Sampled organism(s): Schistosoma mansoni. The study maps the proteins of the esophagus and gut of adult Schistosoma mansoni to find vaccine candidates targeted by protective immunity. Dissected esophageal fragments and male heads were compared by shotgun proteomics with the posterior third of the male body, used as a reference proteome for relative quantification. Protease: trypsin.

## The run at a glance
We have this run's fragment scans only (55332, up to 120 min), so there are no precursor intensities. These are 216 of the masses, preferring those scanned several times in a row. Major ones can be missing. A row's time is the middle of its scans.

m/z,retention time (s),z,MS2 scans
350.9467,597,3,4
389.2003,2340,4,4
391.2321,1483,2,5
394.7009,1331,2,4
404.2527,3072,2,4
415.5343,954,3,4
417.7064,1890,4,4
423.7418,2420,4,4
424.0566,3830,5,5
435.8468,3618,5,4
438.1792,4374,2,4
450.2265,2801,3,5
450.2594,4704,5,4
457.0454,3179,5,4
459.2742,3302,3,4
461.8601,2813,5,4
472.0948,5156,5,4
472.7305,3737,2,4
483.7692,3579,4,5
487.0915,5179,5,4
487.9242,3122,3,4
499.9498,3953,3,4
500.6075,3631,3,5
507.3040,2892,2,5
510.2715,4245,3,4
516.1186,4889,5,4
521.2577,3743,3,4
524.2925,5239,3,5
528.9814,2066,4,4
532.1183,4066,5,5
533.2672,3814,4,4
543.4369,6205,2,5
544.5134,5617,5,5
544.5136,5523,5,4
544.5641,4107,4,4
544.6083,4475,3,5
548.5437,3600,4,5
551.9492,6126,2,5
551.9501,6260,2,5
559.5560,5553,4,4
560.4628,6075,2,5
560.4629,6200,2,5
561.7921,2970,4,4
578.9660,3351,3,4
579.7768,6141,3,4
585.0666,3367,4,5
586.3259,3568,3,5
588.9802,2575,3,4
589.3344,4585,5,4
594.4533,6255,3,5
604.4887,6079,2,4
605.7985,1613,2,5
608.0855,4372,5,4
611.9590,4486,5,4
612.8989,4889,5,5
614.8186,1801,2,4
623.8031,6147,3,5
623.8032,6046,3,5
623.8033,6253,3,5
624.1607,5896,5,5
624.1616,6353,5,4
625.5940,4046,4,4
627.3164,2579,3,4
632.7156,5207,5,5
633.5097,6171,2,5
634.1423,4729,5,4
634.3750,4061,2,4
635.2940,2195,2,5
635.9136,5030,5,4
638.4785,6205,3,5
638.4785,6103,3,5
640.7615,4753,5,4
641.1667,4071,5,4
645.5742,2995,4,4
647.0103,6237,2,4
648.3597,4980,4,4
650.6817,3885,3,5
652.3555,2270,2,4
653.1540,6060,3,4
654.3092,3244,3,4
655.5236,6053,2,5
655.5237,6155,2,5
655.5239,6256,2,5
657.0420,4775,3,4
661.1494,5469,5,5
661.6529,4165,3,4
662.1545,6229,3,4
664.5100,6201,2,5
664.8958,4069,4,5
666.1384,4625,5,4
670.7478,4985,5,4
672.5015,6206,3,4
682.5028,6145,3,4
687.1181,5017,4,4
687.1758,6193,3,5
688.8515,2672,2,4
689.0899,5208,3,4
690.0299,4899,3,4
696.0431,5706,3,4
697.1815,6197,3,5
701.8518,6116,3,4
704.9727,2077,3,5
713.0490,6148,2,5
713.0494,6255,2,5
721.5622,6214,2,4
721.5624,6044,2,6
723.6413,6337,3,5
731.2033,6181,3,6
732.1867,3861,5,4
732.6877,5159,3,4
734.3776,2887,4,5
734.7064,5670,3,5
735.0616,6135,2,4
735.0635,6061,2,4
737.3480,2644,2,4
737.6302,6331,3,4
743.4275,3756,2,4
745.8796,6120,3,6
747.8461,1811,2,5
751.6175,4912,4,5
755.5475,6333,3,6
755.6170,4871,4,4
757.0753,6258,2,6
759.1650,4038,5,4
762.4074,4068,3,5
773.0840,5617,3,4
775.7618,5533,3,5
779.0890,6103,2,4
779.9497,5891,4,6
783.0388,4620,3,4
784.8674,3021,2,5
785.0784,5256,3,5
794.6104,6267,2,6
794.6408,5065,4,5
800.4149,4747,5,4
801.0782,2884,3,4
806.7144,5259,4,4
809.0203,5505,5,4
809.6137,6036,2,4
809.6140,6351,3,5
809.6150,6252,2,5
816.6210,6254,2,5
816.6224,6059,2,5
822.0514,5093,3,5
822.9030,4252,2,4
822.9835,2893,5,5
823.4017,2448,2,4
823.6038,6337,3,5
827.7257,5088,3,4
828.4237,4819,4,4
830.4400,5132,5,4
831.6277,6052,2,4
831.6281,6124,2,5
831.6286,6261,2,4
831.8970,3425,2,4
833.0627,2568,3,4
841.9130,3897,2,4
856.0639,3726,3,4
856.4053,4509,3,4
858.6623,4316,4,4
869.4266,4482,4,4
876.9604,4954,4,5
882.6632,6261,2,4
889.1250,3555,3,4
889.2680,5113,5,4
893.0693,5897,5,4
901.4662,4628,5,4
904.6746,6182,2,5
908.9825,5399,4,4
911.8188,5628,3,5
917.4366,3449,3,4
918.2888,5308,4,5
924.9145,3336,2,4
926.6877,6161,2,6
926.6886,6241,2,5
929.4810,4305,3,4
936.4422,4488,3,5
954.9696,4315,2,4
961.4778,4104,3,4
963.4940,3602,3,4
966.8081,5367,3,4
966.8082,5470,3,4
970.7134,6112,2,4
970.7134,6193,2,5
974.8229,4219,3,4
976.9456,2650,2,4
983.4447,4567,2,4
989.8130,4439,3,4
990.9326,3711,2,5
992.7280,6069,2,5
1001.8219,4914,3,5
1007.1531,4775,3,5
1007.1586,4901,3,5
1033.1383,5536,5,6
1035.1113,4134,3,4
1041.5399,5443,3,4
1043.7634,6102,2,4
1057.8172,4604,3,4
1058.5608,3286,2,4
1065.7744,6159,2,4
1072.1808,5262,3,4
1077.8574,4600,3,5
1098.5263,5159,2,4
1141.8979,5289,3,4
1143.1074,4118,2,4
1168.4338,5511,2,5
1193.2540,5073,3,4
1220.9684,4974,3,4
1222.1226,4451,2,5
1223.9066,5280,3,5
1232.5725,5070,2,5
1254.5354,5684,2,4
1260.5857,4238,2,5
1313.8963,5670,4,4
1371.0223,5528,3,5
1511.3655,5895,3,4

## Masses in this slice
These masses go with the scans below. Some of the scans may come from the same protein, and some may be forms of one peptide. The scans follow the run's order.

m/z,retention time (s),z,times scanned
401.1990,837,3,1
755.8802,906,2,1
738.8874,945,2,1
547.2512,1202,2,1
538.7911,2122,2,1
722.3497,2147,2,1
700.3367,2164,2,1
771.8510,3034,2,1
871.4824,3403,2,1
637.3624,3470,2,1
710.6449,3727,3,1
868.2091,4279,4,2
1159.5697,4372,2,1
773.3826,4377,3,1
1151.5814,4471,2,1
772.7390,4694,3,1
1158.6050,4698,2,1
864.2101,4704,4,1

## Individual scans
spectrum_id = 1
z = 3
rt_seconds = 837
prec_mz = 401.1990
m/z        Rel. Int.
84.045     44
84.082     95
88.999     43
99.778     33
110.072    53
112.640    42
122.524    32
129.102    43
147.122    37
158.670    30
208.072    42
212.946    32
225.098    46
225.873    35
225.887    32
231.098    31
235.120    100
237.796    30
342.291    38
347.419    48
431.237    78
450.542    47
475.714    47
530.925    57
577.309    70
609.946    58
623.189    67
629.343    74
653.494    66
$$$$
Call: SHPHNPTAANR
Chance of being right: 0.90
Lower-ranked matches: none close
Assignments:
431.237,y4
629.343,y6
225.098,b2
110.072,immonium H

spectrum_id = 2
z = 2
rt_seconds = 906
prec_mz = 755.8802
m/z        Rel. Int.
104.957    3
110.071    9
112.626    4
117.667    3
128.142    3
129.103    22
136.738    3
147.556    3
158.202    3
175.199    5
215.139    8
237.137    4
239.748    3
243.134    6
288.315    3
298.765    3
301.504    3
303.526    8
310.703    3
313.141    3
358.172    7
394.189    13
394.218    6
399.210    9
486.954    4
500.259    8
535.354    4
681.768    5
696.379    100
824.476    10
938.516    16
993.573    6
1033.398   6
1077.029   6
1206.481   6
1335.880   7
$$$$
Call: IETNDNKPVTHSR
Chance of being right: 0.90
Lower-ranked matches: none close
Assignments:
399.210,y3
500.259,y4
696.379,y6
824.476,y7
938.516,y8
243.134,b2
215.139,a2
358.172,DNK internal
110.071,immonium H

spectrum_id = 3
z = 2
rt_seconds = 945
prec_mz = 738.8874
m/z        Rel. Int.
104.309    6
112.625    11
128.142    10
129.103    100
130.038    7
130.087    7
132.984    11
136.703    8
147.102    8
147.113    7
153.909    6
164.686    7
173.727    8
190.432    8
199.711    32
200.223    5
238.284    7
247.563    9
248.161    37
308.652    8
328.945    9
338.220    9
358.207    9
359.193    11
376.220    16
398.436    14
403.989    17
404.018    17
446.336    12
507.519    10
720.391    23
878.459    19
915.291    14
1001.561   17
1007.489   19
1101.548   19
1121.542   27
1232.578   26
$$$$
Call: KVQNESATGSVQTK
Chance of being right: 0.99
Lower-ranked matches: none close
Assignments:
147.113,y1
248.161,y2
376.220,y3
720.391,y7
878.459,y9
1121.542,y11
1101.548,b11
129.103,y1-H2O
130.087,y1-NH3
358.207,y3-H2O
359.193,y3-NH3
1232.578,y12-NH3
338.220,b3-H2O

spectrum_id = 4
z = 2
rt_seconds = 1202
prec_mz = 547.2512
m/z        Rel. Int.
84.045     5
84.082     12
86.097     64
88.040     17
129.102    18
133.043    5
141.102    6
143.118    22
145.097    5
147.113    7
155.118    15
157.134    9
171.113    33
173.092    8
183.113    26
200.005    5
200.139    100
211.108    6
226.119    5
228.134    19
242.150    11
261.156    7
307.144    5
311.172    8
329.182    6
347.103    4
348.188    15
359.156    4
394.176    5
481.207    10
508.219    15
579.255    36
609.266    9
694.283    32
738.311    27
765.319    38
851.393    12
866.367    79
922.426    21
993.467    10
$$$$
Call: NLTADAC[Carbamidomethyl]SNK
Chance of being right: 0.99
Lower-ranked matches: none close
Assignments:
147.113,y1
261.156,y2
348.188,y3
508.219,y4
579.255,y5
694.283,y6
765.319,y7
866.367,y8
228.134,b2
329.182,b3
129.102,y1-H2O
211.108,b2-NH3
311.172,b3-H2O
200.139,a2
145.097,TA-CO internal
173.092,TA internal
347.103,DAC[Carbamidomethyl] internal
359.156,TADA internal
84.082,immonium K-NH3
86.097,immonium L/I
88.040,immonium D
133.043,immonium C(cam)
Apparently also in the isolation window: VAAIEQSSC[Carbamidomethyl]K (2+), giving b2 171.113, b3 242.150, y2 307.144, y3 394.176, y4 481.207, y5 609.266, y6 738.311, y7 851.393, y8 922.426, y9 993.467

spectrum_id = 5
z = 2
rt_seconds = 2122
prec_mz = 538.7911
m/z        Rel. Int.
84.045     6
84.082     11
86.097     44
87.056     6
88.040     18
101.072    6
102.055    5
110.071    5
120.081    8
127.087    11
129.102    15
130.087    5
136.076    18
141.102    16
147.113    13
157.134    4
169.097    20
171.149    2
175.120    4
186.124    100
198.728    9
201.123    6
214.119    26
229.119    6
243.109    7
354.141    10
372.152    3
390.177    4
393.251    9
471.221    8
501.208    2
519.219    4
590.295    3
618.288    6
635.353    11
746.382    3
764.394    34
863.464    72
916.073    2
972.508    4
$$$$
Call: NVVENQFVK
Chance of being right: 0.99
Lower-ranked matches: none close
Assignments:
147.113,y1
393.251,y3
635.353,y5
764.394,y6
863.464,y7
214.119,b2
129.102,y1-H2O
130.087,y1-NH3
746.382,y6-H2O
87.056,a1
186.124,a2
201.123,VE-CO internal
229.119,VE internal
243.109,NQ internal
354.141,ENQ-H2O internal
372.152,ENQ internal
390.177,NQF internal
471.221,VENQ internal
519.219,ENQF internal
84.045,immonium E-H2O
84.082,immonium K-NH3
101.072,immonium Q
102.055,immonium E
120.081,immonium F

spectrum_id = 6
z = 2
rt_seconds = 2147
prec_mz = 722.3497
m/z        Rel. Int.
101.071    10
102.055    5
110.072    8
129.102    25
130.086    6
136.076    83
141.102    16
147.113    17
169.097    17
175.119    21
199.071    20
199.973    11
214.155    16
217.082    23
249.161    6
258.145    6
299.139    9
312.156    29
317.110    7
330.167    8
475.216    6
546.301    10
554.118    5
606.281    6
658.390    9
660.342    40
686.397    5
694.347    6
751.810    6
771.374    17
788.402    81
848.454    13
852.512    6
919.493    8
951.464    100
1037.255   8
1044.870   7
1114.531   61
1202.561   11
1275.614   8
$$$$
Call: ESIYYQNSGNLR
Chance of being right: 0.99
Lower-ranked matches: none close
Assignments:
175.119,y1
546.301,y5
660.342,y6
788.402,y7
951.464,y8
1114.531,y9
217.082,b2
330.167,b3
771.374,y7-NH3
199.071,b2-H2O
312.156,b3-H2O
475.216,b4-H2O
102.055,a1
101.071,immonium Q
136.076,immonium Y

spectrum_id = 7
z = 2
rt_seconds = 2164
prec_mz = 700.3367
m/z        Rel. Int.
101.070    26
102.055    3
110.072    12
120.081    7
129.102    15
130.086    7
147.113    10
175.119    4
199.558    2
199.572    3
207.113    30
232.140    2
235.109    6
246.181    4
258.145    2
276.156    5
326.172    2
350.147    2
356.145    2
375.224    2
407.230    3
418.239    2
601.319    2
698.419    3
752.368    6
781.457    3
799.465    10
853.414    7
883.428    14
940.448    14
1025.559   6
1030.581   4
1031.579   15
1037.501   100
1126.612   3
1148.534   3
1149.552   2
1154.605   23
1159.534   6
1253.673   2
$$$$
Call: SFQPSTGNYSVGR
Chance of being right: 0.99
Lower-ranked matches: none close
Assignments:
175.119,y1
232.140,y2
418.239,y4
752.368,y7
853.414,y8
940.448,y9
1037.501,y10
235.109,b2
1148.534,y11-NH3
207.113,a2
101.070,immonium Q
120.081,immonium F
Apparently also in the isolation window: IRDLTVTPEEVK (2+), giving y1 147.113, y2 246.181, y3 375.224, y5 601.319, b6 698.419, b7 799.465, b9 1025.559, b10 1154.605, b11 1253.673

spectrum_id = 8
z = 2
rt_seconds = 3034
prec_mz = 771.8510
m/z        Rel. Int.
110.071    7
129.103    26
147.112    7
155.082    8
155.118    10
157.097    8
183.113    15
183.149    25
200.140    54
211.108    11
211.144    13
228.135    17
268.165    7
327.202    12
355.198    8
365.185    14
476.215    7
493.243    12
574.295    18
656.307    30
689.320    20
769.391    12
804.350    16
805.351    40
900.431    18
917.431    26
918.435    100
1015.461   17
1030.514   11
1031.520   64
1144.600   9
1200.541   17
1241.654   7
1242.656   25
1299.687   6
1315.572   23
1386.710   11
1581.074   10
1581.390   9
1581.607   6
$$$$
Call: NLDGQDMLYQSMK
Chance of being right: 0.99
Lower-ranked matches: none close
Assignments:
147.112,y1
365.185,y3
493.243,y4
656.307,y5
769.391,y6
900.431,y7
1015.461,y8
1200.541,y10
1315.572,y11
228.135,b2
129.103,y1-H2O
476.215,y4-NH3
211.108,b2-NH3
200.140,a2

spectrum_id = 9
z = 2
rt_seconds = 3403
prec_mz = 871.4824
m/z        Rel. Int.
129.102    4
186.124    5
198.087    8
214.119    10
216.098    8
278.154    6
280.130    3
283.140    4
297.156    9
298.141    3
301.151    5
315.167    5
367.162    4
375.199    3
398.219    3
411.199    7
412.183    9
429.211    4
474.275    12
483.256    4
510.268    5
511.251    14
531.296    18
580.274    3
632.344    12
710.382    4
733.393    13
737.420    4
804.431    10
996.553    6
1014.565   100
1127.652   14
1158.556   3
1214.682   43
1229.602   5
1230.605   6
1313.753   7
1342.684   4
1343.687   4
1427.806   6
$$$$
Call: QSVNVSLPLATTGPVMK
Chance of being right: 0.99
Lower-ranked matches: none close
Assignments:
278.154,y2
474.275,y4
531.296,y5
632.344,y6
733.393,y7
804.431,y8
1014.565,y10
1127.652,y11
1214.682,y12
1313.753,y13
1427.806,y14
216.098,b2
315.167,b3
429.211,b4
129.102,y1-H2O
996.553,y10-H2O
198.087,b2-H2O
297.156,b3-H2O
298.141,b3-NH3
411.199,b4-H2O
412.183,b4-NH3
510.268,b5-H2O
511.251,b5-NH3
710.382,b7-H2O
186.124,VN-CO internal
214.119,VN internal
283.140,SVN-H2O internal
301.151,SVN internal

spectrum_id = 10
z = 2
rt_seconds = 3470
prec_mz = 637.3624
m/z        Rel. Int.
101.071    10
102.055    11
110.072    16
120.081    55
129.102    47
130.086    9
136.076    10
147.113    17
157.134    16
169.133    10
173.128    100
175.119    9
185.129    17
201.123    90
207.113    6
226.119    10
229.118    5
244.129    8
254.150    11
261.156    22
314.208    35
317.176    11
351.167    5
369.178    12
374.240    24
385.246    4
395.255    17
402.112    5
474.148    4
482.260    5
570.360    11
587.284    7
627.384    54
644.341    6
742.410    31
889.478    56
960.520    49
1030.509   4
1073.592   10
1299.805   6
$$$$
Call: SLLAFDGPVINK
Chance of being right: 0.99
Lower-ranked matches: none close
Assignments:
147.113,y1
261.156,y2
374.240,y3
570.360,y5
627.384,y6
742.410,y7
889.478,y8
960.520,y9
1073.592,y10
201.123,b2
314.208,b3
385.246,b4
129.102,y1-H2O
130.086,y1-NH3
244.129,y2-NH3
173.128,a2
157.134,LA-CO internal
185.129,LA internal
254.150,GPV internal
369.178,DGPV internal
120.081,immonium F

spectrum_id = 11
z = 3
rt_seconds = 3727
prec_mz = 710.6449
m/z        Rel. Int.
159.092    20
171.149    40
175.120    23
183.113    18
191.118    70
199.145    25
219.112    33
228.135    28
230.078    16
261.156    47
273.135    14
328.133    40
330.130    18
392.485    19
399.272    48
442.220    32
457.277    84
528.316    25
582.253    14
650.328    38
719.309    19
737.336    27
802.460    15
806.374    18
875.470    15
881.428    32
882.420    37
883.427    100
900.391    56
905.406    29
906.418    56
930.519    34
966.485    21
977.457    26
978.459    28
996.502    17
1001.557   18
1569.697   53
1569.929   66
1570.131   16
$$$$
Call: ETYVQVFDNEWHDYER
Chance of being right: 0.90
Lower-ranked matches: none close
Assignments:
175.120,y1
582.253,y4
719.309,y5
905.406,y6
159.092,immonium W

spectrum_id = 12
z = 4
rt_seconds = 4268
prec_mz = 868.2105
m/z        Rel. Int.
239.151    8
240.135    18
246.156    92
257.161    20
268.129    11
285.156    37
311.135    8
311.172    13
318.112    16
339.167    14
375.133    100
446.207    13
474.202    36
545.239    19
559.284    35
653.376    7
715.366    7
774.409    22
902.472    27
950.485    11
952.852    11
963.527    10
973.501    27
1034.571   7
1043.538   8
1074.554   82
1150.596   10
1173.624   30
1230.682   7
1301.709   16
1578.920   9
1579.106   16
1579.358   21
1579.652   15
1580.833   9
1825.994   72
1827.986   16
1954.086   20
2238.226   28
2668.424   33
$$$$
Call: [Acetyl]-M[Oxidation]QGVAASVTDTLGNLKPWLQKVTAQSKPTDAR
Chance of being right: 0.99
Lower-ranked matches: none close
Assignments:
246.156,y2
559.284,y5
774.409,y7
902.472,y8
973.501,y9
1074.554,y10
1173.624,y11
1301.709,y12
1825.994,y16
1954.086,y17
2238.226,y20
2668.424,y24
318.112,b2
375.133,b3
474.202,b4
545.239,b5
311.135,b3-CH4SO
1580.833,b16-CH4SO
446.207,a4
257.161,QK internal
285.156,QGV internal
653.376,PWLQK internal

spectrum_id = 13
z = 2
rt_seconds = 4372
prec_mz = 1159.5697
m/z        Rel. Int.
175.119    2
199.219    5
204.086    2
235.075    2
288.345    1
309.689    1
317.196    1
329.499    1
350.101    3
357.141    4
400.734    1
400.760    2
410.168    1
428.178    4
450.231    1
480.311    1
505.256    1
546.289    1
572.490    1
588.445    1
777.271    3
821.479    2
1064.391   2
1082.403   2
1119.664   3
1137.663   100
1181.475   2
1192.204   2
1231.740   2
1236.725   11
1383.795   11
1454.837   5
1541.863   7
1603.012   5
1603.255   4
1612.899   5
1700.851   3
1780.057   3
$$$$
Call: M[Oxidation]SDPSGDASAFVPPATVLLEAAR
Chance of being right: 0.90
Lower-ranked matches: none close
Assignments:
175.119,y1
317.196,y3
1137.663,y11
1236.725,y12
1383.795,y13
1454.837,y14
1541.863,y15
1612.899,y16
235.075,b2
350.101,b3
777.271,b8
1082.403,b11
1181.475,b12
1119.664,y11-H2O
1064.391,b11-H2O
357.141,DPSG internal
428.178,PSGDA internal

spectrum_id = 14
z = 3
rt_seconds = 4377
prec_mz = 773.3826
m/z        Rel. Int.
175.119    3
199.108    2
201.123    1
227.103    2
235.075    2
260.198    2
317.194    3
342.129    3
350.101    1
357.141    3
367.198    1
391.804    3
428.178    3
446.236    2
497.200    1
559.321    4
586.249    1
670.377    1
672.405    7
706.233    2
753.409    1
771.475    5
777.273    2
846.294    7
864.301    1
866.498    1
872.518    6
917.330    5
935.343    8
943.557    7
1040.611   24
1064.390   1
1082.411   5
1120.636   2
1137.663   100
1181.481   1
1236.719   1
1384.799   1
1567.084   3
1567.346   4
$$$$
The same neutral mass as scan 13, in a different charge state and at about the same time. Shared peaks include that scan's b3, b8, b11, b12, y1, y3, y11 and y12.
Call: M[Oxidation]SDPSGDASAFVPPATVLLEAAR
Chance of being right: 0.99
Lower-ranked matches: none close
Assignments:
175.119,y1
317.194,y3
446.236,y4
559.321,y5
672.405,y6
771.475,y7
872.518,y8
943.557,y9
1040.611,y10
1137.663,y11
1236.719,y12
235.075,b2
350.101,b3
706.233,b7
777.273,b8
864.301,b9
935.343,b10
1082.411,b11
1181.481,b12
1120.636,y11-NH3
846.294,b9-H2O
917.330,b10-H2O
1064.390,b11-H2O
201.123,TV internal
357.141,DPSG internal
367.198,PPAT internal
428.178,PSGDA internal

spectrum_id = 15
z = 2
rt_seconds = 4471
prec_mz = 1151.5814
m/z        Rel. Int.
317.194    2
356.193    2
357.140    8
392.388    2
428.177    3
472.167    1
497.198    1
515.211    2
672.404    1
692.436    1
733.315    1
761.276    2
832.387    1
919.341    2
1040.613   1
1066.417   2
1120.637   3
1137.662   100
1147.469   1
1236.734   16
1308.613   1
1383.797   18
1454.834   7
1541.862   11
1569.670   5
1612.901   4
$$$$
Relative to scan 13, this peptide measures about 15.98 Da lighter. Recurring here: scan 13's y3, y11, y12, y13, y14, y15 and y16. Moved by the same mass: scan 13's b11 to 1066.417.
Call: MSDPSGDASAFVPPATVLLEAAR
Chance of being right: 0.90
Lower-ranked matches: none close
Assignments:
317.194,y3
672.404,y6
1040.613,y10
1137.662,y11
1236.734,y12
1383.797,y13
1454.834,y14
1541.862,y15
1612.901,y16
761.276,b8
919.341,b10
1066.417,b11
1120.637,y11-NH3
1147.469,b12-H2O
357.140,DPSG internal
428.177,PSGDA internal
515.211,PSGDAS internal

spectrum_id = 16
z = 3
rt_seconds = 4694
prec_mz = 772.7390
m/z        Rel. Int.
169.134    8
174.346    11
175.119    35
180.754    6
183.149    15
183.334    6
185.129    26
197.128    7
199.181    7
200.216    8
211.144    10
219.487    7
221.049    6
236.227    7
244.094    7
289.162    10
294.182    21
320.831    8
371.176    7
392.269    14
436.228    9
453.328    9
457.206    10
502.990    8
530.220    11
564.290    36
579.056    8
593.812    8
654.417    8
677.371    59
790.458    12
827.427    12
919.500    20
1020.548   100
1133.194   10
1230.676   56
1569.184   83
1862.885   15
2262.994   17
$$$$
Call: AILTANQDVC[Carbamidomethyl]PLTELLQFNR
Chance of being right: 0.99
Lower-ranked matches: none close
Assignments:
175.119,y1
289.162,y2
436.228,y3
564.290,y4
677.371,y5
790.458,y6
919.500,y7
1020.548,y8
1230.676,y10
185.129,b2
827.427,b8
183.149,PL-CO internal
211.144,PL internal
244.094,QD internal
371.176,C[Carbamidomethyl]PL internal
457.206,NQDV internal

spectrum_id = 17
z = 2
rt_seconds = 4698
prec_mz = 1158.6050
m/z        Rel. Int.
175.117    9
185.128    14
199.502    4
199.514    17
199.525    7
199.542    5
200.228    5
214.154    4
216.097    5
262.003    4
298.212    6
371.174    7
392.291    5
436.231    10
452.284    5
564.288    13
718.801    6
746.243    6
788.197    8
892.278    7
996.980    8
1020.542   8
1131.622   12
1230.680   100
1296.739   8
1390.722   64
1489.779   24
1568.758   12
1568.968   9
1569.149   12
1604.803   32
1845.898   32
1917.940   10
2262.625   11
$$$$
The same neutral mass as scan 16, in a different charge state and at about the same time. Recurring here: that scan's b2, y1, y3, y4, y8 and y10.
Call: AILTANQDVC[Carbamidomethyl]PLTELLQFNR
Chance of being right: 0.99
Lower-ranked matches: none close
Assignments:
175.117,y1
436.231,y3
564.288,y4
1020.542,y8
1230.680,y10
1390.722,y11
1489.779,y12
1604.803,y13
1917.940,y16
185.128,b2
298.212,b3
452.284,b5-H2O
371.174,C[Carbamidomethyl]PL internal

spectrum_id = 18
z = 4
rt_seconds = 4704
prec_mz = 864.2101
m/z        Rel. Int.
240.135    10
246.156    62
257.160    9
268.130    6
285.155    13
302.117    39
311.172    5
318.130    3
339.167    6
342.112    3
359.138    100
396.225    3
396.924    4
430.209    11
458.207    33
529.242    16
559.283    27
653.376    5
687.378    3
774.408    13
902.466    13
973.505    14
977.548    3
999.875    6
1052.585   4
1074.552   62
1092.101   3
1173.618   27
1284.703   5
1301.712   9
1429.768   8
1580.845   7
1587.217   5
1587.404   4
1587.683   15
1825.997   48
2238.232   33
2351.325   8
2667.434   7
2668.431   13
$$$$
Relative to scan 12, this peptide measures about 16.00 Da lighter. Shared peaks include scan 12's y8, y9, y10, y11, y12, y16, y20 and y24. Shifted by that mass: that scan's b2 to 302.117, b3 to 359.138, b4 to 458.207, b5 to 529.242.
Call: [Acetyl]-MQGVAASVTDTLGNLKPWLQKVTAQSKPTDAR
Chance of being right: 0.99
Lower-ranked matches: none close
Assignments:
246.156,y2
559.283,y5
687.378,y6
774.408,y7
902.466,y8
973.505,y9
1074.552,y10
1173.618,y11
1301.712,y12
1429.768,y13
1825.997,y16
977.548,y17++
2238.232,y20
2351.325,y21
2668.431,y24
302.117,b2
359.138,b3
458.207,b4
529.242,b5
1284.703,y12-NH3
342.112,b3-NH3
430.209,a4
257.160,QK internal
285.155,QGV internal
318.130,TDT internal
653.376,PWLQK internal

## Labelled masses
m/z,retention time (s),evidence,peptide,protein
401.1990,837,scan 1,SHPHNPTAANR,YTH domain-containing protein (G4VB52)
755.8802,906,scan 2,IETNDNKPVTHSR,YTH domain-containing protein (G4VB52)
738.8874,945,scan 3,KVQNESATGSVQTK,Protein pelota homolog (A0A5K4FDV2)
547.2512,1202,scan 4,NLTADAC[Carbamidomethyl]SNK,AP complex subunit beta (A0A3Q0KED0)
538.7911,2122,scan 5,NVVENQFVK,Protein pelota homolog (A0A5K4FDV2)
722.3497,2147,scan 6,ESIYYQNSGNLR,Protein kinase (G4VPT2)
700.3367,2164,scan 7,SFQPSTGNYSVGR,YTH domain-containing protein (G4VB52)
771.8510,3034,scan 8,NLDGQDMLYQSMK,AP complex subunit beta (A0A3Q0KED0)
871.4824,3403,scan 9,QSVNVSLPLATTGPVMK,AP complex subunit beta (A0A3Q0KED0)
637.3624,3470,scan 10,SLLAFDGPVINK,AP complex subunit beta (A0A3Q0KED0)
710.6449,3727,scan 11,ETYVQVFDNEWHDYER,Protein kinase (G4VPT2)
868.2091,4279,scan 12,[Acetyl]-M[Oxidation]QGVAASVTDTLGNLKPWLQKVTAQSKPTDAR,AP complex subunit beta (A0A3Q0KED0)
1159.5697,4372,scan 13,M[Oxidation]SDPSGDASAFVPPATVLLEAAR,AP complex subunit beta (A0A3Q0KED0)
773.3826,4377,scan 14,M[Oxidation]SDPSGDASAFVPPATVLLEAAR,AP complex subunit beta (A0A3Q0KED0)
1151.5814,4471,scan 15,MSDPSGDASAFVPPATVLLEAAR,AP complex subunit beta (A0A3Q0KED0)
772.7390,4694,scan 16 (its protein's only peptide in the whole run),AILTANQDVC[Carbamidomethyl]PLTELLQFNR,HTH La-type RNA-binding domain-containing protein (A0A3Q0KII0) (rests on one peptide)
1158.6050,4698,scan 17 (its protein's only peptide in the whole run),AILTANQDVC[Carbamidomethyl]PLTELLQFNR,HTH La-type RNA-binding domain-containing protein (A0A3Q0KII0) (rests on one peptide)
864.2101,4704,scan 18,[Acetyl]-MQGVAASVTDTLGNLKPWLQKVTAQSKPTDAR,AP complex subunit beta (A0A3Q0KED0)

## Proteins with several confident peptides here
- Scans 1, 2 and 7: 3 peptides of YTH domain-containing protein (G4VB52). These scans cover residues 450-473 and 672-684 of its 736 residues.
- Scans 3 and 5: 2 peptides of Protein pelota homolog (A0A5K4FDV2). These scans cover residues 46-59 and 87-95 of its 388 residues.
- Scans 4, 8, 9, 10, 12, 13, 14, 15 and 18: 6 peptides of AP complex subunit beta (A0A3Q0KED0). These scans cover residues 1-32, 225-236, 742-764, 825-841, 903-912 and 925-937 of its 982 residues.
- Scans 6 and 11: 2 peptides of Protein kinase (G4VPT2). These scans cover residues 191-202 and 744-759 of its 1227 residues.